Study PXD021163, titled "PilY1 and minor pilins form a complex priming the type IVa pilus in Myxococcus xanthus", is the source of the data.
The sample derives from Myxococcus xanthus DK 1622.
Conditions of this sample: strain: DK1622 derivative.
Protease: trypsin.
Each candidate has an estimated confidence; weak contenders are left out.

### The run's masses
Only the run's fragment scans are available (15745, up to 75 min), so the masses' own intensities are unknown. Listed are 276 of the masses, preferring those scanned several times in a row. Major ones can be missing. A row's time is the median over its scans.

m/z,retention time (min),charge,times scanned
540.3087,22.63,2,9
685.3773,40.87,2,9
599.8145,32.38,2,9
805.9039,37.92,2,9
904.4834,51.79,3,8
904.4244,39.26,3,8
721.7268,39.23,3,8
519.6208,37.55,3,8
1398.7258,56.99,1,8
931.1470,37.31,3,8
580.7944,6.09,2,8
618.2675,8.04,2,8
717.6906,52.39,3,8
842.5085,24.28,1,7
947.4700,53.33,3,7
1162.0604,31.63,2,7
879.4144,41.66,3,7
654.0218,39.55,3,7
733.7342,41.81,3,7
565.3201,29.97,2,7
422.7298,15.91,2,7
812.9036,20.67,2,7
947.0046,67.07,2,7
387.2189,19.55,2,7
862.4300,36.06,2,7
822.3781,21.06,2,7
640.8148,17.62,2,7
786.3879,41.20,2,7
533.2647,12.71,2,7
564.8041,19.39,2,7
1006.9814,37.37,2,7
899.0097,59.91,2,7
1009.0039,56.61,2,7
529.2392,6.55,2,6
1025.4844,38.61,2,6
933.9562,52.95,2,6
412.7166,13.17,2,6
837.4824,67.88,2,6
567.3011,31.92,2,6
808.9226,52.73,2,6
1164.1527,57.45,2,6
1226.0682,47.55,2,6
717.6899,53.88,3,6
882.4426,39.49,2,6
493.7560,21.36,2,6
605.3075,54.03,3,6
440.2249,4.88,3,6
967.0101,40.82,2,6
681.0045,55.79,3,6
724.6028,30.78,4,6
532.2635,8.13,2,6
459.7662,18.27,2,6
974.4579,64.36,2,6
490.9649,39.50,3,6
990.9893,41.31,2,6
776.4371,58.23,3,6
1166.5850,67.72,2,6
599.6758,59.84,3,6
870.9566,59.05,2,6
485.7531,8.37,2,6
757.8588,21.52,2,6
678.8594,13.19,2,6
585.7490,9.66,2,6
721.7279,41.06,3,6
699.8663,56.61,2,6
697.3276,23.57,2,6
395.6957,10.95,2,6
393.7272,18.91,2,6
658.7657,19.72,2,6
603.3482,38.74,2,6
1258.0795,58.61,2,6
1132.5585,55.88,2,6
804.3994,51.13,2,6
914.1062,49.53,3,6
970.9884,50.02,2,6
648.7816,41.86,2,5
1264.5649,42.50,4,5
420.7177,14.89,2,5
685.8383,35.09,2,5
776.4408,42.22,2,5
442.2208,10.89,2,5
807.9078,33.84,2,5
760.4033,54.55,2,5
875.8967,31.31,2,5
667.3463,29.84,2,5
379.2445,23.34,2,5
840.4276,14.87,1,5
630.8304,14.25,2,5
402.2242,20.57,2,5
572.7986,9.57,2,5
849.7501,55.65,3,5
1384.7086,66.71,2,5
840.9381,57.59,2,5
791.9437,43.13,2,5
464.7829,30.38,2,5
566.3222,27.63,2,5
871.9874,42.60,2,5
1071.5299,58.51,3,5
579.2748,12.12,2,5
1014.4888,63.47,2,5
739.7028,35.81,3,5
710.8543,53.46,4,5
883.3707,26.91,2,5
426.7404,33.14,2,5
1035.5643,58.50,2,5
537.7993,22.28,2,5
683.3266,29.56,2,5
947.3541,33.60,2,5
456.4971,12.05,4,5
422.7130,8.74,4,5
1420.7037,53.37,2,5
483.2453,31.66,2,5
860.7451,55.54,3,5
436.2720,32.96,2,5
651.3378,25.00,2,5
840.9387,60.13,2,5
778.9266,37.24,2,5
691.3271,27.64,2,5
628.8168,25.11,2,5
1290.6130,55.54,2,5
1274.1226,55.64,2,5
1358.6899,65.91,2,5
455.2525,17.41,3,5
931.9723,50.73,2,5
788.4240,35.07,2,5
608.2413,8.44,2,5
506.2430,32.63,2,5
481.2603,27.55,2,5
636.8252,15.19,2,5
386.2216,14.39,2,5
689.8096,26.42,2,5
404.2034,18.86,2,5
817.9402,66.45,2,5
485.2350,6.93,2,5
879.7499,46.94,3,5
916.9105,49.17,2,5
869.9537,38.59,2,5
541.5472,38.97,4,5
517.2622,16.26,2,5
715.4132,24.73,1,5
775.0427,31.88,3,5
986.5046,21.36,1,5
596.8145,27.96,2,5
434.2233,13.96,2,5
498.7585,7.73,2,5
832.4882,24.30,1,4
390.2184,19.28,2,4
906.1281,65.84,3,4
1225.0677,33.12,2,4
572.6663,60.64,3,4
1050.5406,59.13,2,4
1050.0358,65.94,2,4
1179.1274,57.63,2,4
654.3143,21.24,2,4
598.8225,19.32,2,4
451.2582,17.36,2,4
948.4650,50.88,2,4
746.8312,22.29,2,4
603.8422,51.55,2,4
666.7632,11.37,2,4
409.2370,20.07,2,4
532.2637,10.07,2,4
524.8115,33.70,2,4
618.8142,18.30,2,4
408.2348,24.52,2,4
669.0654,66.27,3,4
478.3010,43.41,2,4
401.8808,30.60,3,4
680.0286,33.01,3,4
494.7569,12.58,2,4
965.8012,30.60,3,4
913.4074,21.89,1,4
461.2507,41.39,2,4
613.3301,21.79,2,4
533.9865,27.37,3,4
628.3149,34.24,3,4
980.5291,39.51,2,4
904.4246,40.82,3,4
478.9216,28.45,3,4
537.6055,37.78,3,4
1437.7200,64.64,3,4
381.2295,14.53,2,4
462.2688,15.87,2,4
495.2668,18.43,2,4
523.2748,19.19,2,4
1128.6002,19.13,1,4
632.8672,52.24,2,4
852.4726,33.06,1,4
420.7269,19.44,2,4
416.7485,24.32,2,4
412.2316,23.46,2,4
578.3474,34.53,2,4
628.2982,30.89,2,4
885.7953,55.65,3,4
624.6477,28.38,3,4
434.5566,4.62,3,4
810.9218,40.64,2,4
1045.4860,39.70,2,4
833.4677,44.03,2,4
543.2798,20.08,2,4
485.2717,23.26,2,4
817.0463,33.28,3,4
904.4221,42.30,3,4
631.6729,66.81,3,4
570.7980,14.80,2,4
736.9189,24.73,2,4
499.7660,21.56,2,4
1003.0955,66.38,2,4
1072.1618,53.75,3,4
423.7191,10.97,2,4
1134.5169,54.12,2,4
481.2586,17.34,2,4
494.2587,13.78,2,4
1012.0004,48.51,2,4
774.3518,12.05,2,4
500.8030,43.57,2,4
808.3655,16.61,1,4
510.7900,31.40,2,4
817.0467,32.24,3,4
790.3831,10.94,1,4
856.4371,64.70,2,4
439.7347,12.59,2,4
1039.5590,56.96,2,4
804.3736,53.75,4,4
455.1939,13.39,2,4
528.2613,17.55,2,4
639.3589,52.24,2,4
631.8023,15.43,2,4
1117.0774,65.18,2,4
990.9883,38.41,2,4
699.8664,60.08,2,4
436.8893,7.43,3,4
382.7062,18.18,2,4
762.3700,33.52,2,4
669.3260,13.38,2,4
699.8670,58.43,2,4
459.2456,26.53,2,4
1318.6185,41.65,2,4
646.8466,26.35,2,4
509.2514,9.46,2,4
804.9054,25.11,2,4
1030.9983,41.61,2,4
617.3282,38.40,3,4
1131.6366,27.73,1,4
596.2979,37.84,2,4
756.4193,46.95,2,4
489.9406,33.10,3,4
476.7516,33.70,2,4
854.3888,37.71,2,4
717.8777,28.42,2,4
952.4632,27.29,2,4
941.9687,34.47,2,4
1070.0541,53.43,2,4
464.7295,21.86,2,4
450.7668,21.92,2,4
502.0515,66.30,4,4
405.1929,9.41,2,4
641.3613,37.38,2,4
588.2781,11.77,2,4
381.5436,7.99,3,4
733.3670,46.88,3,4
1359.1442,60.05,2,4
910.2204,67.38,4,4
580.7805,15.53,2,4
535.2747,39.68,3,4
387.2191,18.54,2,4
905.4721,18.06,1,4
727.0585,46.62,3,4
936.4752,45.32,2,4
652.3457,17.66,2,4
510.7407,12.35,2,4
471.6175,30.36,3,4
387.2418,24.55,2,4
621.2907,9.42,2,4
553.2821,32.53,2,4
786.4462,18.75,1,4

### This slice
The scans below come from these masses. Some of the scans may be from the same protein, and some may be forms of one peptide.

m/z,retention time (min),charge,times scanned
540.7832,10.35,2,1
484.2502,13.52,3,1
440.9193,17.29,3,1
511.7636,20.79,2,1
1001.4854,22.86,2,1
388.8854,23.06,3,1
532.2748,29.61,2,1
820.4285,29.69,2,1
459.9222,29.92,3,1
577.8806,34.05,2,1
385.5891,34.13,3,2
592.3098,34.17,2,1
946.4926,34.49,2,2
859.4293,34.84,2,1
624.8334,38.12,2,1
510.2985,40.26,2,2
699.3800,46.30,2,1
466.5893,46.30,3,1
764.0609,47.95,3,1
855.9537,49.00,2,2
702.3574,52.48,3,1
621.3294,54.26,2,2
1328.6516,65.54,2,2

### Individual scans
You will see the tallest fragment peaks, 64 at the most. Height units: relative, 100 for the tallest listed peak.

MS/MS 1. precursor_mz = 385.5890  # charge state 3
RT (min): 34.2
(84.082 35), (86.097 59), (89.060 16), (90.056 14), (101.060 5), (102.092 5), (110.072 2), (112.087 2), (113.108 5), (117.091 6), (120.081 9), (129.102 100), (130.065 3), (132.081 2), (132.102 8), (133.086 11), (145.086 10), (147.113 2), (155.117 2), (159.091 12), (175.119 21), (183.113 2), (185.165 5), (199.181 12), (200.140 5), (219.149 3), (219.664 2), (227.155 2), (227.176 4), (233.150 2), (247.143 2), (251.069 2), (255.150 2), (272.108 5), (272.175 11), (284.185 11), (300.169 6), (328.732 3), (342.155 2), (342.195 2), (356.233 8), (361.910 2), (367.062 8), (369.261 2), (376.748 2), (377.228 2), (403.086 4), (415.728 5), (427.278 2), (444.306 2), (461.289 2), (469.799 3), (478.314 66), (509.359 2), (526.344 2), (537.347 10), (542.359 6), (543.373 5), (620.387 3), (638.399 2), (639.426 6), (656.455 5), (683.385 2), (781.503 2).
Peak labels: 84.082 -> imm K-NH3, 86.097 -> imm L/I, 112.087 -> imm R-NH3, 159.091 -> imm W, 175.119 -> y1, 183.113 -> b2-NH3, 200.140 -> b2, 328.732 -> y5²⁺, 356.233 -> b6²⁺, 361.910 -> y8³⁺, 369.261 -> internal-VLR, 427.278 -> y3-NH3, 444.306 -> y3, 469.799 -> y7-NH3²⁺, 478.314 -> y7²⁺, 526.344 -> y4-NH3, 542.359 -> y8²⁺, 543.373 -> y4, 639.426 -> y5-NH3, 656.455 -> y5
Proposed peptide: AKWLIVLRR
Match confidence: very high
Source protein: Membrane protein (MXAN_6083, Q1CZF5)

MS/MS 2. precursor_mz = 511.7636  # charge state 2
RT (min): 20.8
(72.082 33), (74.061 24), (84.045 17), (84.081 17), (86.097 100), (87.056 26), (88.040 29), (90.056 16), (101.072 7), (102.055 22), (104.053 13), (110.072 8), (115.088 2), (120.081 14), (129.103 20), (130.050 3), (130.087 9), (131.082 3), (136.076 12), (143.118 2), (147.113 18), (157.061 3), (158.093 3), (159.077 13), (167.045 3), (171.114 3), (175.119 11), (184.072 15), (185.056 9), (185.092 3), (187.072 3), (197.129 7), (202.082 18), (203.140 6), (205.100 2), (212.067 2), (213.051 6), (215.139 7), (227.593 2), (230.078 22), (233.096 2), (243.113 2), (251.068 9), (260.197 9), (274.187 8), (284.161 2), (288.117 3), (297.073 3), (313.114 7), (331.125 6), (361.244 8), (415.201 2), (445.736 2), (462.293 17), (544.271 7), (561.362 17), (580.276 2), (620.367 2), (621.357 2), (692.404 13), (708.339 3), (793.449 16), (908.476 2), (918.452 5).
Peak labels: 72.082 -> imm V, 74.061 -> imm T, 84.081 -> imm K-NH3, 86.097 -> imm L/I, 87.056 -> a1, 88.040 -> imm D, 104.053 -> imm M, 129.103 -> y1-H2O, 130.087 -> y1-NH3, 147.113 -> y1, 197.129 -> internal-TL-H2O, 202.082 -> a2, 205.100 -> internal-TM-CO, 212.067 -> b2-H2O, 213.051 -> b2-NH3, 215.139 -> internal-TL, 230.078 -> b2, 233.096 -> internal-TM, 260.197 -> y2, 313.114 -> b3-H2O, 331.125 -> b3, 361.244 -> y3, 445.736 -> y8-H2O²⁺, 462.293 -> y4, 561.362 -> y5, 692.404 -> y6, 793.449 -> y7, 908.476 -> y8
Proposed peptide: NDTMVTTLK
Match confidence: very high
Source protein: Thioredoxin domain-containing protein (MXAN_0290, Q1DFK3)

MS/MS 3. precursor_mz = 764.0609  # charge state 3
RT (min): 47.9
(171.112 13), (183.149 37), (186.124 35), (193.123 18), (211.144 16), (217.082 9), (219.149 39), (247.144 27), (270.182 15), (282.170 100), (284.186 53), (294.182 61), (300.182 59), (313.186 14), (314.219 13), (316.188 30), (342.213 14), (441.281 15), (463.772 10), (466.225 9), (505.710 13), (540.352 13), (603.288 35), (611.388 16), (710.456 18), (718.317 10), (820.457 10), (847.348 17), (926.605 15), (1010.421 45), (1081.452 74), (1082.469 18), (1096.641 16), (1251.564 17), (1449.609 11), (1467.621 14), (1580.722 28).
Peak labels: 171.112 -> internal-VA, 186.124 -> b2, 217.082 -> internal-DT, 270.182 -> internal-VVA, 294.182 -> y2, 314.219 -> a4, 342.213 -> b4, 441.281 -> b5, 466.225 -> y4, 505.710 -> y8²⁺, 540.352 -> b6, 603.288 -> y5, 611.388 -> b7, 710.456 -> b8, 718.317 -> y6, 847.348 -> y7, 1010.421 -> y8, 1081.452 -> y9, 1096.641 -> b12, 1251.564 -> y11, 1449.609 -> y13-H2O, 1467.621 -> y13, 1580.722 -> y14
Proposed peptide: GKGVVVAVLDTGIAYEDHGDFK
Match confidence: very high
Source protein: Peptidase, S8A (Subtilisin) subfamily (MXAN_3285, Q1D789)

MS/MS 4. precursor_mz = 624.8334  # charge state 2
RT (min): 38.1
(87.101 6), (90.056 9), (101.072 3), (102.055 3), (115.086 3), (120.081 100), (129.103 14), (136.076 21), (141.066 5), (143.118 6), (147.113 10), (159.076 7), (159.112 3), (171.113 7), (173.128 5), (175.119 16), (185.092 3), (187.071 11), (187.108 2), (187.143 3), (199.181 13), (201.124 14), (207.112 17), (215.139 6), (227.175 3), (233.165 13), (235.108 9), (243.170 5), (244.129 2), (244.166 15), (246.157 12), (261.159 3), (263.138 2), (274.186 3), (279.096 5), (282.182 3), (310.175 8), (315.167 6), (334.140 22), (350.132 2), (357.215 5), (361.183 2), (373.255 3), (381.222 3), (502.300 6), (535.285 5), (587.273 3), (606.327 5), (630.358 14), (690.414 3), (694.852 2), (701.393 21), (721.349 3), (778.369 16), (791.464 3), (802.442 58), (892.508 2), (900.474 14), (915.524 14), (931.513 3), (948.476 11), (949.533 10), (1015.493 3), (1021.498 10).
Peak labels: 101.072 -> imm Q, 102.055 -> imm E, 120.081 -> imm F, 159.076 -> a2, 175.119 -> y1, 187.071 -> b2, 187.143 -> internal-LT-CO, 215.139 -> internal-LT, 233.165 -> internal-FL-CO, 261.159 -> internal-FL, 274.186 -> y2, 334.140 -> b3, 373.255 -> y3, 502.300 -> y4, 630.358 -> y5, 701.393 -> y6, 802.442 -> y7, 915.524 -> y8
Proposed peptide: ADFLTAQEVVR
Match confidence: very high
Source protein: Aspartokinase (MXAN_3466, Q1D6R0)

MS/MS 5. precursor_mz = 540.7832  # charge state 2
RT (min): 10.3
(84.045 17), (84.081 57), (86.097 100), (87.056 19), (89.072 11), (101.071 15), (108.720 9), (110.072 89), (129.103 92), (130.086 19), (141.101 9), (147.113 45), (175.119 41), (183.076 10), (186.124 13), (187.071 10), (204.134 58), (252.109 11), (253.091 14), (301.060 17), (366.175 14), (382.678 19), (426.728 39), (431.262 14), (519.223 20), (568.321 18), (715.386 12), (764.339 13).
Peak labels: 84.081 -> imm K-NH3, 86.097 -> imm L/I, 87.056 -> imm N, 110.072 -> imm H, 129.103 -> y1-H2O, 130.086 -> y1-NH3, 147.113 -> y1, 186.124 -> y2-H2O, 204.134 -> y2, 252.109 -> internal-HN, 253.091 -> internal-DH, 366.175 -> b3, 382.678 -> b6²⁺, 426.728 -> y7²⁺, 431.262 -> y4, 568.321 -> y5, 715.386 -> y6
Proposed peptide: LDHFHNLGK
Match confidence: very high
Source protein: Membrane protein (MXAN_6083, Q1CZF5)

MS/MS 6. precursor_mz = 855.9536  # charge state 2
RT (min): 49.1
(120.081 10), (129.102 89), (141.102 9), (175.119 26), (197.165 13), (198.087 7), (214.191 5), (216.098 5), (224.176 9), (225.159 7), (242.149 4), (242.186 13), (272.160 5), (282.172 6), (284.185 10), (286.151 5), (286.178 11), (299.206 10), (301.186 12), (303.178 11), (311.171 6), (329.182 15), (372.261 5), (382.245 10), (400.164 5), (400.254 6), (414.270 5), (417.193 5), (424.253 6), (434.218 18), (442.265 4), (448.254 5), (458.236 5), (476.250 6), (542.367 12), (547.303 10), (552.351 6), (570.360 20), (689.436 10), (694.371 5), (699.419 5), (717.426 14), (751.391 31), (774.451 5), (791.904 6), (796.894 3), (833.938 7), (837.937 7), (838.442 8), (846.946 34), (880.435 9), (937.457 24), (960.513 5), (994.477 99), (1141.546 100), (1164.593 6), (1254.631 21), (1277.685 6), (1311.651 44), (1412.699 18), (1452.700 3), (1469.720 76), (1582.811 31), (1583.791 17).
Peak labels: 120.081 -> imm F, 175.119 -> y1, 198.087 -> internal-GTG-H2O, 214.191 -> a2, 216.098 -> internal-GTG, 224.176 -> b2-H2O, 225.159 -> b2-NH3, 242.186 -> b2, 272.160 -> internal-LGT, 286.151 -> y2-NH3, 299.206 -> b3, 303.178 -> y2, 329.182 -> internal-LGTG, 372.261 -> a4, 382.245 -> b4-H2O, 400.254 -> b4, 417.193 -> y3-NH3, 434.218 -> y3, 542.367 -> a6, 547.303 -> y4, 552.351 -> b6-H2O, 570.360 -> b6, 689.436 -> a7, 694.371 -> y5, 699.419 -> b7-H2O, 717.426 -> b7, 751.391 -> y6, 774.451 -> b8, 791.904 -> y15²⁺, 846.946 -> p-H2O²⁺, 880.435 -> y7, 937.457 -> y8, 960.513 -> b10, 994.477 -> y9, 1141.546 -> y10, 1254.631 -> y11, 1277.685 -> b13, 1311.651 -> y12, 1412.699 -> y13, 1452.700 -> y14-NH3, 1469.720 -> y14, 1582.811 -> y15
Proposed peptide: KLGTGLFGGEGFIMQR
Match confidence: very high
Source protein: TIGR00266 family protein (MXAN_0412, Q1DF90)

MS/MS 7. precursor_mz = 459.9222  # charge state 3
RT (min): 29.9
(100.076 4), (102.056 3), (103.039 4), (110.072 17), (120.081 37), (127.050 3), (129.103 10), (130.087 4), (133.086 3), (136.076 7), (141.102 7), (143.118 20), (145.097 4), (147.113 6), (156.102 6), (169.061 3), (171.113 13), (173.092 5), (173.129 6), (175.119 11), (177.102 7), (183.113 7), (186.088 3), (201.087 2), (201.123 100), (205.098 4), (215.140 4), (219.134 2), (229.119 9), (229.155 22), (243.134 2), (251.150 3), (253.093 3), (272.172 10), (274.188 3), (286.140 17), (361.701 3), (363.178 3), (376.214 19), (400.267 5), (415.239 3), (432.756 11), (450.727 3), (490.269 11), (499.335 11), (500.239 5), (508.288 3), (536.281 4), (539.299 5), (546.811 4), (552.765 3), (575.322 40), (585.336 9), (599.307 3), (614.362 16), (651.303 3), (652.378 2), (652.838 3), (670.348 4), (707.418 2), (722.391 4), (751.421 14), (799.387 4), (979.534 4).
Peak labels: 110.072 -> imm H, 143.118 -> internal-IG-CO, 171.113 -> internal-IG, 175.119 -> y1, 201.123 -> a2, 229.119 -> b2, 251.150 -> internal-LH, 253.093 -> internal-HD, 272.172 -> y2, 286.140 -> b3, 376.214 -> y6²⁺, 400.267 -> y3, 432.756 -> y7²⁺, 490.269 -> y8²⁺, 499.335 -> y4, 546.811 -> y9²⁺, 575.322 -> y10²⁺, 614.362 -> y5, 751.421 -> y6, 979.534 -> y8
Proposed peptide: DIGIDLHDVKPR
Match confidence: very high
Source protein: Arsenate reductase (MXAN_0575, Q1DET0)

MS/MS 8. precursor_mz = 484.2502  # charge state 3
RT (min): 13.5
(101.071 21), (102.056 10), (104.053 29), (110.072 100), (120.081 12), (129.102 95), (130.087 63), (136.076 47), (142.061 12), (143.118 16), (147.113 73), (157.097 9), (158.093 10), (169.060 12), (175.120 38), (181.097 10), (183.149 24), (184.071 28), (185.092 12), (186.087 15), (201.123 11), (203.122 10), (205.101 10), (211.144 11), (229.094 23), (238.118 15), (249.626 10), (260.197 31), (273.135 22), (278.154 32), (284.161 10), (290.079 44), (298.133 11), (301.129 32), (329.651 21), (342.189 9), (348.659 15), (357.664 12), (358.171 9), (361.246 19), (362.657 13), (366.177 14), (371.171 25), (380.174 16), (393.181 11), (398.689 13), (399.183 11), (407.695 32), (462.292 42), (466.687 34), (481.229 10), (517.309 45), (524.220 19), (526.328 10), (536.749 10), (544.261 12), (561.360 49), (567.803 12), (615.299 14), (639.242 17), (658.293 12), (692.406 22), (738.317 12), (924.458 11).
Compared with scan 2, this peptide measures about 428.22 Da heavier. Shared peaks include that scan's y1, y2, y3, y4, y5 and y6. Shifted by that mass: that scan's b2 to 658.293 (b5 here).
Peak labels: 104.053 -> imm M, 110.072 -> imm H, 129.102 -> y1-H2O, 130.087 -> y1-NH3, 136.076 -> imm Y, 142.061 -> b2-H2O²⁺, 147.113 -> y1, 201.123 -> internal-VT, 260.197 -> y2, 273.135 -> a2, 301.129 -> b2, 329.651 -> b5²⁺, 358.171 -> internal-KND, 361.246 -> y3, 371.171 -> b6-H2O²⁺, 380.174 -> b6²⁺, 462.292 -> y4, 536.749 -> b9-H2O²⁺, 561.360 -> y5, 658.293 -> b5, 692.406 -> y6
Proposed peptide: HYKNDTMVTTLK
Match confidence: very high
Source protein: Thioredoxin domain-containing protein (MXAN_0290, Q1DFK3)

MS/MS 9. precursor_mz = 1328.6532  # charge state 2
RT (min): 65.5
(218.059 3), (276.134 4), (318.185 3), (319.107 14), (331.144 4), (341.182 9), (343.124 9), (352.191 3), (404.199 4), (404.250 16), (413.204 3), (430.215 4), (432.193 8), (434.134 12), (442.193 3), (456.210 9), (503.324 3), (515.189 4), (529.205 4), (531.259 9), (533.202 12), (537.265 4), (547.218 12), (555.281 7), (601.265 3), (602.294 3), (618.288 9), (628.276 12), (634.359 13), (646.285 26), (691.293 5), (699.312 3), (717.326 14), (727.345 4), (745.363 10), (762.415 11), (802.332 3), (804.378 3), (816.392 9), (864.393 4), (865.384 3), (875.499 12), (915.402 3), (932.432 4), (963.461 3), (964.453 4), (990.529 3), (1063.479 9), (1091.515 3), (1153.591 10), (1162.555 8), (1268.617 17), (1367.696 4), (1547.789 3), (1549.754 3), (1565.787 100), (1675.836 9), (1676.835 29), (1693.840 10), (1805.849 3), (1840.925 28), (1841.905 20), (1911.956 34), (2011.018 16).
Peak labels: 218.059 -> internal-GC[Carbamidomethyl], 276.134 -> internal-FQ, 319.107 -> internal-TGC[Carbamidomethyl], 331.144 -> internal-GC[Carbamidomethyl]I, 404.250 -> y4, 413.204 -> internal-PTVD, 430.215 -> internal-GC[Carbamidomethyl]IV, 432.193 -> internal-TGC[Carbamidomethyl]I, 434.134 -> internal-DTGC[Carbamidomethyl], 503.324 -> y5, 515.189 -> b5-H2O, 533.202 -> b5, 618.288 -> a6, 628.276 -> b6-H2O, 634.359 -> y6, 646.285 -> b6, 691.293 -> internal-PTVDYD, 727.345 -> b7-H2O, 745.363 -> b7, 762.415 -> y7, 816.392 -> b8, 875.499 -> y8, 963.461 -> b9, 990.529 -> y9, 1091.515 -> b10, 1153.591 -> y10, 1162.555 -> y21-NH3²⁺, 1268.617 -> y11, 1367.696 -> y12, 1547.789 -> y14-H2O, 1565.787 -> y14, 1675.836 -> y15-H2O, 1676.835 -> y15-NH3, 1693.840 -> y15, 1840.925 -> y16, 1911.956 -> y17, 2011.018 -> y18
Proposed peptide: VDTGC[Carbamidomethyl]IVAFQPTVDYDIQMVSGIK
Match confidence: very high
Source protein: TIGR00266 family protein (MXAN_0412, Q1DF90)

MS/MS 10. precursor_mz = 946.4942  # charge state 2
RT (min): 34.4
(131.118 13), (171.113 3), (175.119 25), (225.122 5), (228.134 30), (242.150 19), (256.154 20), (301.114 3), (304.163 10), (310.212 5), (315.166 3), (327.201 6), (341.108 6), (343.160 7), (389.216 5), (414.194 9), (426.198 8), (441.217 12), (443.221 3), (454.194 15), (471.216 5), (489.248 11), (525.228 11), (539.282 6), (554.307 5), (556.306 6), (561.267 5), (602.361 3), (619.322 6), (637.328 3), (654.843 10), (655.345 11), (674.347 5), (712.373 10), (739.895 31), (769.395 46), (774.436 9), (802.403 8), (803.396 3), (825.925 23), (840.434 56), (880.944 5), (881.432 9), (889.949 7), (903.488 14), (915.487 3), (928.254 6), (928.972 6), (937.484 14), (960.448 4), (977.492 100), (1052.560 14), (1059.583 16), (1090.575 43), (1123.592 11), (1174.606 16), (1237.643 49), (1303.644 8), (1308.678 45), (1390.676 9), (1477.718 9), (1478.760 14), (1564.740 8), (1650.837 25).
Peak labels: 171.113 -> internal-GL, 175.119 -> y1, 225.122 -> b2-NH3, 242.150 -> b2, 301.114 -> internal-QGD, 304.163 -> y2, 343.160 -> internal-GDGL, 389.216 -> internal-GLAF, 414.194 -> b4, 441.217 -> y3, 454.194 -> b5-NH3, 471.216 -> b5, 489.248 -> y9²⁺, 554.307 -> y4, 619.322 -> b13²⁺, 637.328 -> b7-H2O, 654.843 -> y12²⁺, 655.345 -> b7, 712.373 -> y6, 739.895 -> y14²⁺, 769.395 -> y7, 802.403 -> b8, 825.925 -> y16²⁺, 840.434 -> y8, 880.944 -> y17-H2O²⁺, 881.432 -> y17-NH3²⁺, 889.949 -> y17²⁺, 915.487 -> b9, 937.484 -> p-H2O²⁺, 960.448 -> y9-NH3, 977.492 -> y9, 1052.560 -> b10, 1090.575 -> y10, 1123.592 -> b11, 1237.643 -> b13, 1308.678 -> y12, 1478.760 -> y14, 1650.837 -> y16
Proposed peptide: LQGDGLAFIHAGGTLHER
Match confidence: very high
Source protein: TIGR00266 family protein (MXAN_0412, Q1DF90)

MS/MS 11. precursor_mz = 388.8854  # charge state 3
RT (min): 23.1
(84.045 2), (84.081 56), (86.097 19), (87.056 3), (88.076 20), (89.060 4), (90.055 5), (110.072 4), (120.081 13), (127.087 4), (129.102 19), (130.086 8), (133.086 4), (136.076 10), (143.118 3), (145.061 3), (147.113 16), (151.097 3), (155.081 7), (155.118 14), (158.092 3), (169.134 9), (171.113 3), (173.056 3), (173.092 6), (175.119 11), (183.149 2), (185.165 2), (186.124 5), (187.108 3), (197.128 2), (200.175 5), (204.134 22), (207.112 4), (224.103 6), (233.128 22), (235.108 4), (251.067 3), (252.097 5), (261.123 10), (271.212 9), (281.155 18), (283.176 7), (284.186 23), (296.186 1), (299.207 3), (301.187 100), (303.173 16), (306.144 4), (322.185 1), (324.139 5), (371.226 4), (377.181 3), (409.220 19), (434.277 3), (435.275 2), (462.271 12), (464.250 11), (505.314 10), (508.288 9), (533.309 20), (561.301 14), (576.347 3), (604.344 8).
Peak labels: 84.081 -> imm K-NH3, 120.081 -> imm F, 127.087 -> internal-PG-CO, 129.102 -> y1-H2O, 130.086 -> y1-NH3, 136.076 -> imm Y, 147.113 -> y1, 151.097 -> y3²⁺, 155.081 -> internal-PG, 186.124 -> y2-H2O, 187.108 -> y2-NH3, 200.175 -> a2, 204.134 -> y2, 207.112 -> internal-SF-CO, 233.128 -> internal-PY-CO, 235.108 -> internal-SF, 261.123 -> internal-PY, 281.155 -> y5²⁺, 283.176 -> y3-H2O, 301.187 -> y3, 306.144 -> internal-SFA, 377.181 -> internal-SFAA, 434.277 -> a4, 462.271 -> b4, 464.250 -> y4, 505.314 -> a5, 533.309 -> b5, 561.301 -> y5, 576.347 -> a6, 604.344 -> b6
Proposed peptide: KVSFAAPYPGK
Match confidence: very high
Source protein: TIGR00266 family protein (MXAN_0412, Q1DF90)

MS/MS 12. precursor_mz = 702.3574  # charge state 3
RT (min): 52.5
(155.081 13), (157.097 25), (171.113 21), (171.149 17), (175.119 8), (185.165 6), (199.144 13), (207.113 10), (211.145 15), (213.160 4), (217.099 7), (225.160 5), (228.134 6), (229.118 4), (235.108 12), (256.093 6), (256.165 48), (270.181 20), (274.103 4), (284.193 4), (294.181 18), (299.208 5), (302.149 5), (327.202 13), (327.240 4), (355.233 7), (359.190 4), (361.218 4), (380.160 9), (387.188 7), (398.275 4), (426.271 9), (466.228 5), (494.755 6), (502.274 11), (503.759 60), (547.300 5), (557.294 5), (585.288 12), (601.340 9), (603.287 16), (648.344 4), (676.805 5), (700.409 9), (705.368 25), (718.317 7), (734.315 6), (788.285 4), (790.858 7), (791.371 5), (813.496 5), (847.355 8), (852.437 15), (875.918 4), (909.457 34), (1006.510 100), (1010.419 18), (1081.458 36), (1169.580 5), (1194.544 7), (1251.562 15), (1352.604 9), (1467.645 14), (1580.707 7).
Against scan 3, this peptide measures about 185.11 Da lighter. The peaks in common include that scan's y5, y6, y7, y8, y9, y11, y13 and y14. Moved by the same mass: that scan's b4 to 157.097 (b2 here), b5 to 256.165 (b3 here), b6 to 355.233 (b4 here), b7 to 426.271 (b5 here).
Peak labels: 157.097 -> b2, 256.093 -> internal-DTG-H2O, 256.165 -> b3, 270.181 -> internal-VVA, 274.103 -> internal-DTG, 294.181 -> y2, 302.149 -> y5²⁺, 327.240 -> a4, 355.233 -> b4, 387.188 -> internal-LDTG, 398.275 -> a5, 426.271 -> b5, 466.228 -> y4, 603.287 -> y5, 676.805 -> y12²⁺, 718.317 -> y6, 734.315 -> y13²⁺, 790.858 -> y14²⁺, 847.355 -> y7, 875.918 -> y16²⁺, 1010.419 -> y8, 1081.458 -> y9, 1194.544 -> y10, 1251.562 -> y11, 1352.604 -> y12, 1467.645 -> y13, 1580.707 -> y14
Proposed peptide: GVVVAVLDTGIAYEDHGDFK
Match confidence: very high
Source protein: Peptidase, S8A (Subtilisin) subfamily (MXAN_3285, Q1D789)
Looks chimeric with: AQHTGLLLGTGQLLVVGGVNR (3+, m/z 701.74): 175.119 -> y1, 502.274 -> y5, 601.340 -> y6, 700.409 -> y7, 813.496 -> y8

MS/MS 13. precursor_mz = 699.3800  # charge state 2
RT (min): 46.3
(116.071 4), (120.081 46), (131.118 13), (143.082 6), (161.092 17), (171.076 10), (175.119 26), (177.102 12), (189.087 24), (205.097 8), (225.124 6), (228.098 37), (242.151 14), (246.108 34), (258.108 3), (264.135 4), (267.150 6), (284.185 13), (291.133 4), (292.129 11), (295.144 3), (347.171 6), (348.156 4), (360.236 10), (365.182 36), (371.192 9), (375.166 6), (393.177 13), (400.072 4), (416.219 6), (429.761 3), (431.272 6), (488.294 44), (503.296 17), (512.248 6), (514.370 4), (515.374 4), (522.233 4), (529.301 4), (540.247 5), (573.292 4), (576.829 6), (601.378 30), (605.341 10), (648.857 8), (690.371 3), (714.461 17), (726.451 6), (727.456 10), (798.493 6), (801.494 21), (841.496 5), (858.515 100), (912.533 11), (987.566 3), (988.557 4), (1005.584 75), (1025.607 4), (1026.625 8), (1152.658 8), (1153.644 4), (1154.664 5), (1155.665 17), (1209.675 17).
Peak labels: 120.081 -> imm F, 161.092 -> a2, 171.076 -> b2-H2O, 175.119 -> y1, 177.102 -> internal-GF-CO, 189.087 -> b2, 205.097 -> internal-GF, 228.098 -> b3-H2O, 242.151 -> internal-LGA, 246.108 -> b3, 267.150 -> internal-FF-CO, 292.129 -> internal-SGF, 295.144 -> internal-FF, 360.236 -> y3, 365.182 -> a4, 375.166 -> b4-H2O, 393.177 -> b4, 429.761 -> y9²⁺, 431.272 -> y4, 488.294 -> y5, 503.296 -> y10²⁺, 512.248 -> a5, 522.233 -> b5-H2O, 540.247 -> b5, 576.829 -> y11²⁺, 601.378 -> y6, 605.341 -> y12²⁺, 648.857 -> y13²⁺, 690.371 -> p-H2O²⁺, 714.461 -> y7, 801.494 -> y8, 841.496 -> y9-NH3, 858.515 -> y9, 987.566 -> y10-H2O, 988.557 -> y10-NH3, 1005.584 -> y10, 1152.658 -> y11, 1209.675 -> y12
Proposed peptide: TSGFFGSLLGAGKR
Match confidence: very high
Source protein: TIGR00266 family protein (MXAN_0412, Q1DF90)

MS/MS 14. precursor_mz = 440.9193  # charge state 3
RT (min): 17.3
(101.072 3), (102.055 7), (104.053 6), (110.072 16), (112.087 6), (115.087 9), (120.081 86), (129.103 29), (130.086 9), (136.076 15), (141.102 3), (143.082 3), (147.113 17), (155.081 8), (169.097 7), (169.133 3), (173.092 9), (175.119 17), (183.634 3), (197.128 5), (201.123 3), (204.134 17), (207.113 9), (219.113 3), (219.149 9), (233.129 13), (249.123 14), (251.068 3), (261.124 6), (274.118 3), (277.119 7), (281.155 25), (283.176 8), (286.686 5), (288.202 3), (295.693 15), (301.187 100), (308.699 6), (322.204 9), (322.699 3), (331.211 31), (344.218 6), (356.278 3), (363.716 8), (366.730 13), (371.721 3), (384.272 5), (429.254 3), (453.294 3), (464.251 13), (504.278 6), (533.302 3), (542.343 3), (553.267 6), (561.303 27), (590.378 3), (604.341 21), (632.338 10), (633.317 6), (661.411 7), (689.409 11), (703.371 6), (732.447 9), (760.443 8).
Against scan 11, this peptide measures about 156.10 Da heavier. Recurring here: scan 11's y1, y2, y3, y4, y5 and y5²⁺. Moved by the same mass: scan 11's b5 to 689.409 (b6 here), b6 to 760.443 (b7 here).
Peak labels: 112.087 -> imm R-NH3, 115.087 -> internal-AA-CO, 120.081 -> imm F, 129.103 -> y1-H2O, 130.086 -> y1-NH3, 136.076 -> imm Y, 141.102 -> internal-AP-CO, 143.082 -> internal-AA, 147.113 -> y1, 155.081 -> internal-PG, 169.097 -> internal-AP, 183.634 -> b3-H2O²⁺, 204.134 -> y2, 219.113 -> internal-FA, 233.129 -> internal-PY-CO, 261.124 -> internal-PY, 281.155 -> y5²⁺, 283.176 -> y3-H2O, 301.187 -> y3, 356.278 -> a3, 371.721 -> b7-H2O²⁺, 384.272 -> b3, 429.254 -> b8²⁺, 453.294 -> b4-H2O, 464.251 -> y4, 561.303 -> y5, 632.338 -> y6, 661.411 -> a6, 689.409 -> b6, 703.371 -> y7, 732.447 -> a7, 760.443 -> b7
Proposed peptide: RKVSFAAPYPGK
Match confidence: very high
Source protein: TIGR00266 family protein (MXAN_0412, Q1DF90)

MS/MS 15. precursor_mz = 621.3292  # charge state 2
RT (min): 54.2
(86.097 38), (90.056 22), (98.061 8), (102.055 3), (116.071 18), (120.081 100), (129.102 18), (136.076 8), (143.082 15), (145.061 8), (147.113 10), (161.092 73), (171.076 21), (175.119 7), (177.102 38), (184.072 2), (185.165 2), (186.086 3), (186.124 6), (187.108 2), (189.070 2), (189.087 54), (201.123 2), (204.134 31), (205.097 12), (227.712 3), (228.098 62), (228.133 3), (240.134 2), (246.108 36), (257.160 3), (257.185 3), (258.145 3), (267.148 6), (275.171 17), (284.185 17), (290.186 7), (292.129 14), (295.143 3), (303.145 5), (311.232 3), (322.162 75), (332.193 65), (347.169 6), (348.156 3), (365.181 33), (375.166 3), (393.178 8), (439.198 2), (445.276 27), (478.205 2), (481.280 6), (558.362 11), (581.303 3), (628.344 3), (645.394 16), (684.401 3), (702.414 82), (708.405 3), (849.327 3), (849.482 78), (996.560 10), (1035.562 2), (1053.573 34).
Relative to scan 13, this peptide measures about 156.10 Da lighter. Recurring here: that scan's b2, b3 and b4. Moved by the same mass: that scan's y3 to 204.134 (y2 here), y4 to 275.171 (y3 here), y5 to 332.193 (y4 here), y6 to 445.276 (y5 here), y7 to 558.362 (y6 here).
Peak labels: 86.097 -> imm L/I, 120.081 -> imm F, 129.102 -> y1-H2O, 145.061 -> internal-SG, 147.113 -> y1, 161.092 -> a2, 171.076 -> b2-H2O, 177.102 -> internal-GF-CO, 186.086 -> internal-GAG, 186.124 -> y2-H2O, 187.108 -> y2-NH3, 189.087 -> b2, 201.123 -> internal-SL, 204.134 -> y2, 205.097 -> internal-GF, 228.098 -> b3-H2O, 246.108 -> b3, 257.160 -> y3-H2O, 258.145 -> y3-NH3, 267.148 -> internal-FF-CO, 275.171 -> y3, 292.129 -> internal-SGF, 295.143 -> internal-FF, 332.193 -> y4, 365.181 -> a4, 375.166 -> b4-H2O, 393.178 -> b4, 439.198 -> internal-SGFF, 445.276 -> y5, 558.362 -> y6, 645.394 -> y7, 684.401 -> y8-H2O, 702.414 -> y8, 849.482 -> y9, 996.560 -> y10, 1035.562 -> y11-H2O, 1053.573 -> y11
Proposed peptide: TSGFFGSLLGAGK
Match confidence: very high
Source protein: TIGR00266 family protein (MXAN_0412, Q1DF90)

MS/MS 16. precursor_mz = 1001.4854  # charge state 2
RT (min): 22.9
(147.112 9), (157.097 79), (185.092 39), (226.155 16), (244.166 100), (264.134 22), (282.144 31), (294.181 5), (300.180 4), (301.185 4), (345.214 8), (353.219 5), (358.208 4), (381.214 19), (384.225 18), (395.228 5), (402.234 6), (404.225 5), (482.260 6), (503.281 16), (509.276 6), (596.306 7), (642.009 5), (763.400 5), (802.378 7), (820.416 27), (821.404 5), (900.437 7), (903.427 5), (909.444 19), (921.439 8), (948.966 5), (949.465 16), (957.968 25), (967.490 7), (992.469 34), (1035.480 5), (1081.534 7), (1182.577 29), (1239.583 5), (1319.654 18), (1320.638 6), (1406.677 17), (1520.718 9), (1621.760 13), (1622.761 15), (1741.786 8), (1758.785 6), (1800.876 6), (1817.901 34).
Peak labels: 147.112 -> y1, 157.097 -> a2, 185.092 -> b2, 226.155 -> y2-H2O, 244.166 -> y2, 264.134 -> b3-H2O, 282.144 -> b3, 294.181 -> internal-PPV, 345.214 -> y3, 353.219 -> a4, 381.214 -> b4, 384.225 -> y4-H2O, 395.228 -> internal-PPVT, 402.234 -> y4, 482.260 -> b5, 503.281 -> y5, 509.276 -> internal-PPVTN, 596.306 -> b6, 763.400 -> y7, 802.378 -> b8-H2O, 820.416 -> y8, 900.437 -> y17-H2O²⁺, 903.427 -> b9-H2O, 909.444 -> y17²⁺, 921.439 -> b9, 948.966 -> y18-H2O²⁺, 949.465 -> y9-H2O, 957.968 -> y18²⁺, 967.490 -> y9, 992.469 -> p-H2O²⁺, 1035.480 -> b10, 1081.534 -> y10, 1182.577 -> b11, 1239.583 -> b12, 1319.654 -> y12, 1406.677 -> y13, 1520.718 -> y14, 1621.760 -> y15, 1622.761 -> y15 13C, 1741.786 -> b17-NH3, 1758.785 -> b17, 1800.876 -> y17-NH3, 1817.901 -> y17
Proposed peptide: SPPVTNSHTNFGPYTGTPK
Match confidence: very high
Source protein: Membrane protein (MXAN_6083, Q1CZF5)

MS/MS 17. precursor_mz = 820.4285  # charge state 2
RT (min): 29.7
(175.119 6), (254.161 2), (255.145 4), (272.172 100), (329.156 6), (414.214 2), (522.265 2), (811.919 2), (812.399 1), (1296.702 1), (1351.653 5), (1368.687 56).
Peak labels: 175.119 -> y1, 254.161 -> y2-H2O, 255.145 -> y2-NH3, 272.172 -> y2, 329.156 -> b3, 811.919 -> p-NH3²⁺, 1351.653 -> b13-NH3, 1368.687 -> b13
Proposed peptide: RGDQGGILQNTLDPR
Match confidence: low
Source protein: Peptidase, S8A (Subtilisin) subfamily (MXAN_3285, Q1D789), if the peptide is right

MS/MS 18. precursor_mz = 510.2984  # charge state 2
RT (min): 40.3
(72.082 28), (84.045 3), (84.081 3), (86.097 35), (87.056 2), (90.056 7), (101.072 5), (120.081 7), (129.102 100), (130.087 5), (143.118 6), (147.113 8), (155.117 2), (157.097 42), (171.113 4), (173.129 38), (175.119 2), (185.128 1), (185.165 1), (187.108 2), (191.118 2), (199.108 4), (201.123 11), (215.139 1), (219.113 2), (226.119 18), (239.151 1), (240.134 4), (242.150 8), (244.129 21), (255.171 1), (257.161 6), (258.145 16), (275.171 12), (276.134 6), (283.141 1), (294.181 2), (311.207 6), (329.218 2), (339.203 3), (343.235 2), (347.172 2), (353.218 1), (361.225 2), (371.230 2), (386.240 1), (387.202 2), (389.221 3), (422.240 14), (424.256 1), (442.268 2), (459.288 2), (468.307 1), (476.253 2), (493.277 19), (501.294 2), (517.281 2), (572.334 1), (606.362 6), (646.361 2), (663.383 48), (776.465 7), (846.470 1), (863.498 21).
Peak labels: 72.082 -> imm V, 84.045 -> imm Q-NH3, 84.081 -> imm K-NH3, 86.097 -> imm L/I, 101.072 -> imm Q, 120.081 -> imm F, 129.102 -> a2, 130.087 -> y1-NH3, 143.118 -> internal-LG-CO, 147.113 -> y1, 157.097 -> b2, 171.113 -> internal-LG, 173.129 -> internal-SL-CO, 185.128 -> internal-IA, 187.108 -> internal-VS, 191.118 -> internal-AF-CO, 201.123 -> internal-SL, 219.113 -> internal-AF, 226.119 -> b3-H2O, 242.150 -> internal-GIA, 244.129 -> b3, 257.161 -> y2-H2O, 258.145 -> y2-NH3, 275.171 -> y2, 276.134 -> internal-FQ, 339.203 -> b4-H2O, 347.172 -> internal-AFQ, 371.230 -> internal-SLGI, 389.221 -> internal-GIAF, 422.240 -> y3, 476.253 -> y4-NH3, 493.277 -> y4, 501.294 -> p-H2O²⁺, 606.362 -> y5, 646.361 -> y6-NH3, 663.383 -> y6, 776.465 -> y7, 846.470 -> y8-NH3, 863.498 -> y8
Proposed peptide: GVSLGIAFQK
Match confidence: very high
Source protein: TIGR00266 family protein (MXAN_0412, Q1DF90)

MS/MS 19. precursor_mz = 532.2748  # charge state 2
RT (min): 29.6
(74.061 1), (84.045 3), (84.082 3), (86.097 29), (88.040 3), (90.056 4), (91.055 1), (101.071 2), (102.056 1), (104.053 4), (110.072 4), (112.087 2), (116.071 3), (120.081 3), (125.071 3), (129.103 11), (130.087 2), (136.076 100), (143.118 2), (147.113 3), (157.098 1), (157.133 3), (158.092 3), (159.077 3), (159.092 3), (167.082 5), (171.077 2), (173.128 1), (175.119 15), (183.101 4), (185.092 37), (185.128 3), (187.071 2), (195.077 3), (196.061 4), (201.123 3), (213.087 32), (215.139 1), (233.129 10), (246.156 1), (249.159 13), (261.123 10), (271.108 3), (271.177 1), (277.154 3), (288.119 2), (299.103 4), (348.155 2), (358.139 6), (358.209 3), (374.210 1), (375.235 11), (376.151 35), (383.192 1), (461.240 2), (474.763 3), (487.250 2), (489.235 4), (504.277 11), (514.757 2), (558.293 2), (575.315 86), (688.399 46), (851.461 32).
Peak labels: 84.045 -> imm E-H2O, 86.097 -> imm L/I, 88.040 -> a1, 102.056 -> imm E, 112.087 -> imm R-NH3, 136.076 -> imm Y, 157.133 -> internal-IA-CO, 158.092 -> y1-NH3, 173.128 -> internal-SL-CO, 175.119 -> y1, 185.092 -> a2, 185.128 -> internal-IA, 195.077 -> b2-H2O, 201.123 -> internal-SL, 213.087 -> b2, 233.129 -> internal-PY-CO, 249.159 -> internal-YI-CO, 261.123 -> internal-PY, 271.177 -> y2-NH3, 277.154 -> internal-YI, 288.119 -> internal-AES, 348.155 -> a3, 358.139 -> b3-H2O, 358.209 -> y3-NH3, 374.210 -> internal-PYI, 375.235 -> y3, 376.151 -> b3, 461.240 -> a4, 474.763 -> y8²⁺, 487.250 -> y4-NH3, 489.235 -> b4, 504.277 -> y4, 558.293 -> y5-NH3, 575.315 -> y5, 688.399 -> y6, 851.461 -> y7
Proposed peptide: DPYIAESLR
Match confidence: very high
Source protein: Membrane protein (MXAN_6083, Q1CZF5)

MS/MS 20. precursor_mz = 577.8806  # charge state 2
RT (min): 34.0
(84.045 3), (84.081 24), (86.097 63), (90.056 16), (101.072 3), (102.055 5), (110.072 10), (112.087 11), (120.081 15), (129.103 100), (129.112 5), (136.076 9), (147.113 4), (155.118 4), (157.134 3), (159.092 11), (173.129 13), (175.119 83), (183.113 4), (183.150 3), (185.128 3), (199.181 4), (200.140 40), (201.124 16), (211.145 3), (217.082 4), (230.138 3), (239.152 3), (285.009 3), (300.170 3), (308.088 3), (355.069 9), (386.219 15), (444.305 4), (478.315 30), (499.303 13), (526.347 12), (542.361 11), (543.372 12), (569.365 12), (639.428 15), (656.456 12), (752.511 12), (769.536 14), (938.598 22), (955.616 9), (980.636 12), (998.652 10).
Same neutral mass as scan 1, at another charge and at about the same time. Recurring here: scan 1's b2, y1, y3, y4, y5, y7²⁺ and y8²⁺.
Peak labels: 84.081 -> imm K-NH3, 86.097 -> imm L/I, 112.087 -> imm R-NH3, 129.112 -> imm R, 159.092 -> imm W, 175.119 -> y1, 183.113 -> b2-NH3, 200.140 -> b2, 300.170 -> internal-WL, 386.219 -> b3, 444.305 -> y3, 478.315 -> y7²⁺, 499.303 -> b4, 526.347 -> y4-NH3, 542.361 -> y8²⁺, 543.372 -> y4, 569.365 -> p-NH3²⁺, 639.428 -> y5-NH3, 656.456 -> y5, 752.511 -> y6-NH3, 769.536 -> y6, 938.598 -> y7-NH3, 955.616 -> y7, 980.636 -> b8
Proposed peptide: AKWLIVLRR
Match confidence: very high
Source protein: Membrane protein (MXAN_6083, Q1CZF5)

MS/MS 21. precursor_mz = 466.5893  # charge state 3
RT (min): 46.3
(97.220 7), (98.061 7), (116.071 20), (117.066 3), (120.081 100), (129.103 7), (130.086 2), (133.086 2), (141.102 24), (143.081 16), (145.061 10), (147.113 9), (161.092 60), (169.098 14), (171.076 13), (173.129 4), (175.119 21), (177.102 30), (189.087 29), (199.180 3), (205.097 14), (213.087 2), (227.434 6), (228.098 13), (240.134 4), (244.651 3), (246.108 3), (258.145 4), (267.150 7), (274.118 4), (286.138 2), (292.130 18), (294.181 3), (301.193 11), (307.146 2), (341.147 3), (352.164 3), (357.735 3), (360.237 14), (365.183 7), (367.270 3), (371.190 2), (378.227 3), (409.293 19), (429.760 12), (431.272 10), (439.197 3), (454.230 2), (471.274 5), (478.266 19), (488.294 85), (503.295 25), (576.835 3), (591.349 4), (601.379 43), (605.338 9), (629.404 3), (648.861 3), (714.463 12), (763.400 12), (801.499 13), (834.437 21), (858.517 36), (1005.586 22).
Same neutral mass as scan 13, at another charge and at about the same time. Recurring here: that scan's y8, y9, y9²⁺, y10, y10²⁺, y11²⁺, y12²⁺ and y13²⁺.
Peak labels: 117.066 -> internal-SG-CO, 120.081 -> imm F, 145.061 -> internal-SG, 161.092 -> a2, 171.076 -> b2-H2O, 175.119 -> y1, 177.102 -> internal-GF-CO, 189.087 -> b2, 205.097 -> internal-GF, 228.098 -> b3-H2O, 240.134 -> internal-GSL-H2O, 244.651 -> y5²⁺, 246.108 -> b3, 258.145 -> internal-GSL, 274.118 -> internal-SGF-H2O, 292.130 -> internal-SGF, 301.193 -> y6²⁺, 352.164 -> internal-GFF, 357.735 -> y7²⁺, 360.237 -> y3, 429.760 -> y9²⁺, 431.272 -> y4, 439.197 -> internal-SGFF, 471.274 -> y5-NH3, 488.294 -> y5, 503.295 -> y10²⁺, 576.835 -> y11²⁺, 601.379 -> y6, 605.338 -> y12²⁺, 648.861 -> y13²⁺, 714.463 -> y7, 801.499 -> y8, 858.517 -> y9, 1005.586 -> y10
Proposed peptide: TSGFFGSLLGAGKR
Match confidence: very high
Source protein: TIGR00266 family protein (MXAN_0412, Q1DF90)

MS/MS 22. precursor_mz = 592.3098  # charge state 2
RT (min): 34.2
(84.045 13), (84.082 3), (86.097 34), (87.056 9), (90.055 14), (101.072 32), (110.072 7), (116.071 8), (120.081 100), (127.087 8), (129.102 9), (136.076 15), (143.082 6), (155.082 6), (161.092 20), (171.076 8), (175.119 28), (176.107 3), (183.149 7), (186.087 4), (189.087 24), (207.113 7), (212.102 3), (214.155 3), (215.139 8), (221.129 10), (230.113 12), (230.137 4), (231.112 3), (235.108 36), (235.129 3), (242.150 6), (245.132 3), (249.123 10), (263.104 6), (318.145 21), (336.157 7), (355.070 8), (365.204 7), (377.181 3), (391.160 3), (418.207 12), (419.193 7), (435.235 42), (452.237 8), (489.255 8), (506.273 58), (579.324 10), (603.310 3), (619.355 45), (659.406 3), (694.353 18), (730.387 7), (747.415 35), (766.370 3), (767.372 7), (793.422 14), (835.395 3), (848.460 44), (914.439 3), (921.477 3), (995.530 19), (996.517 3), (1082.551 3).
Peak labels: 84.045 -> imm Q-NH3, 86.097 -> imm L/I, 101.072 -> imm Q, 120.081 -> imm F, 136.076 -> imm Y, 161.092 -> a2, 171.076 -> b2-H2O, 175.119 -> y1, 189.087 -> b2, 207.113 -> internal-SF-CO, 212.102 -> internal-TQ-H2O, 214.155 -> internal-QL-CO, 221.129 -> internal-FT-CO, 230.113 -> internal-TQ, 231.112 -> internal-FT-H2O, 235.108 -> internal-SF, 242.150 -> internal-QL, 249.123 -> internal-FT, 318.145 -> b3-H2O, 336.157 -> b3, 377.181 -> internal-FTQ, 418.207 -> y3-NH3, 419.193 -> b4-H2O, 435.235 -> y3, 506.273 -> y4, 619.355 -> y5, 730.387 -> y6-NH3, 747.415 -> y6, 848.460 -> y7, 995.530 -> y8
Proposed peptide: TSFTQLAPYR
Match confidence: very high
Source protein: Lipoprotein (MXAN_5270, Q1D1Q1)

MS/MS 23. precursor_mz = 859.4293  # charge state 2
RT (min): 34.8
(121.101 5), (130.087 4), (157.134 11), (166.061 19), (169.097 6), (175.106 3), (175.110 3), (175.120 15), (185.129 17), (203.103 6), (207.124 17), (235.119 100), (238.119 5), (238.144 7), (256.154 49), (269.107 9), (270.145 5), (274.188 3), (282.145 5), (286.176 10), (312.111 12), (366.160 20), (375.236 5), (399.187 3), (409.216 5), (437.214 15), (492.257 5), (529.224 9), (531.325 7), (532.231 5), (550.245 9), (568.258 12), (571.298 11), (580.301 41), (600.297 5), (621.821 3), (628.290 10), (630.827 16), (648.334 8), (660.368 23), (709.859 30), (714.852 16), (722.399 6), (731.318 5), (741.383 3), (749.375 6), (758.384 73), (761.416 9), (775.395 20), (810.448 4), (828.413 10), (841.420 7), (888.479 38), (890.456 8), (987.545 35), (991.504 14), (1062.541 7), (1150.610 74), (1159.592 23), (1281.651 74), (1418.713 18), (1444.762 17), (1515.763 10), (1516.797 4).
Peak labels: 175.106 -> a2, 175.120 -> y1, 203.103 -> b2, 207.124 -> internal-PH-CO, 235.119 -> internal-PH, 269.107 -> internal-HM, 274.188 -> y2, 282.145 -> b3-H2O, 366.160 -> internal-PHM, 437.214 -> b4, 529.224 -> internal-PHMY, 531.325 -> y5, 550.245 -> b5-H2O, 568.258 -> b5, 628.290 -> internal-PHMYV, 660.368 -> y6, 709.859 -> y12²⁺, 731.318 -> b6, 749.375 -> y13-H2O²⁺, 758.384 -> y13²⁺, 775.395 -> y7, 888.479 -> y8, 987.545 -> y9, 1150.610 -> y10, 1281.651 -> y11, 1418.713 -> y12, 1515.763 -> y13
Proposed peptide: TTPHMYVIDETGVVR
Match confidence: very high
Source protein: Thioredoxin domain-containing protein (MXAN_0290, Q1DFK3)

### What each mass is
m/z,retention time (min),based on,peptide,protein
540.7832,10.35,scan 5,LDHFHNLGK,Membrane protein (Q1CZF5)
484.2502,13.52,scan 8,HYKNDTMVTTLK,Thioredoxin domain-containing protein (Q1DFK3)
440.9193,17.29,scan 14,RKVSFAAPYPGK,TIGR00266 family protein (Q1DF90)
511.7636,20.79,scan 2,NDTMVTTLK,Thioredoxin domain-containing protein (Q1DFK3)
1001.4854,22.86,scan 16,SPPVTNSHTNFGPYTGTPK,Membrane protein (Q1CZF5)
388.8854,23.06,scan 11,KVSFAAPYPGK,TIGR00266 family protein (Q1DF90)
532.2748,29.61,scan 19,DPYIAESLR,Membrane protein (Q1CZF5)
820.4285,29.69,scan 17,RGDQGGILQNTLDPR (uncertain),"Peptidase, S8A (Subtilisin) subfamily (Q1D789), if the peptide is right"
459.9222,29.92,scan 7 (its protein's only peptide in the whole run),DIGIDLHDVKPR,Arsenate reductase (Q1DET0) (rests on one peptide)
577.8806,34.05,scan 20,AKWLIVLRR,Membrane protein (Q1CZF5)
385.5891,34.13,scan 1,AKWLIVLRR,Membrane protein (Q1CZF5)
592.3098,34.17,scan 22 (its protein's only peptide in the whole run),TSFTQLAPYR,Lipoprotein (Q1D1Q1) (rests on one peptide)
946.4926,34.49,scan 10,LQGDGLAFIHAGGTLHER,TIGR00266 family protein (Q1DF90)
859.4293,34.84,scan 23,TTPHMYVIDETGVVR,Thioredoxin domain-containing protein (Q1DFK3)
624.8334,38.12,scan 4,ADFLTAQEVVR,Aspartokinase (Q1D6R0)
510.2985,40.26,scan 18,GVSLGIAFQK,TIGR00266 family protein (Q1DF90)
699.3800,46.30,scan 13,TSGFFGSLLGAGKR,TIGR00266 family protein (Q1DF90)
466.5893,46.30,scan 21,TSGFFGSLLGAGKR,TIGR00266 family protein (Q1DF90)
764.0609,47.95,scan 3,GKGVVVAVLDTGIAYEDHGDFK,"Peptidase, S8A (Subtilisin) subfamily (Q1D789)"
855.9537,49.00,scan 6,KLGTGLFGGEGFIMQR,TIGR00266 family protein (Q1DF90)
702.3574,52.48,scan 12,GVVVAVLDTGIAYEDHGDFK,"Peptidase, S8A (Subtilisin) subfamily (Q1D789)"
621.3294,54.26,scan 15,TSGFFGSLLGAGK,TIGR00266 family protein (Q1DF90)
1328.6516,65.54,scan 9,VDTGC[Carbamidomethyl]IVAFQPTVDYDIQMVSGIK,TIGR00266 family protein (Q1DF90)

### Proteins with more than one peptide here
- Scans 1, 5, 16, 19 and 20: 4 peptides of Membrane protein (MXAN_6083, Q1CZF5). These scans cover residues 2-20, 79-87, 259-267 and 402-410 of its 414 residues.
- Scans 2, 8 and 23: 3 peptides of Thioredoxin domain-containing protein (MXAN_0290, Q1DFK3). These scans cover residues 67-78 and 130-144 of its 193 residues.
- Scans 3 and 12: 2 peptides of Peptidase, S8A (Subtilisin) subfamily (MXAN_3285, Q1D789). These scans cover residues 147-168 of its 597 residues. Scan 17 may belong here too.
- Scans 6, 9, 10, 11, 13, 14, 15, 18 and 21: 8 peptides of TIGR00266 family protein (MXAN_0412, Q1DF90). These scans cover residues 56-69, 90-101, 127-170 and 180-203 of its 265 residues.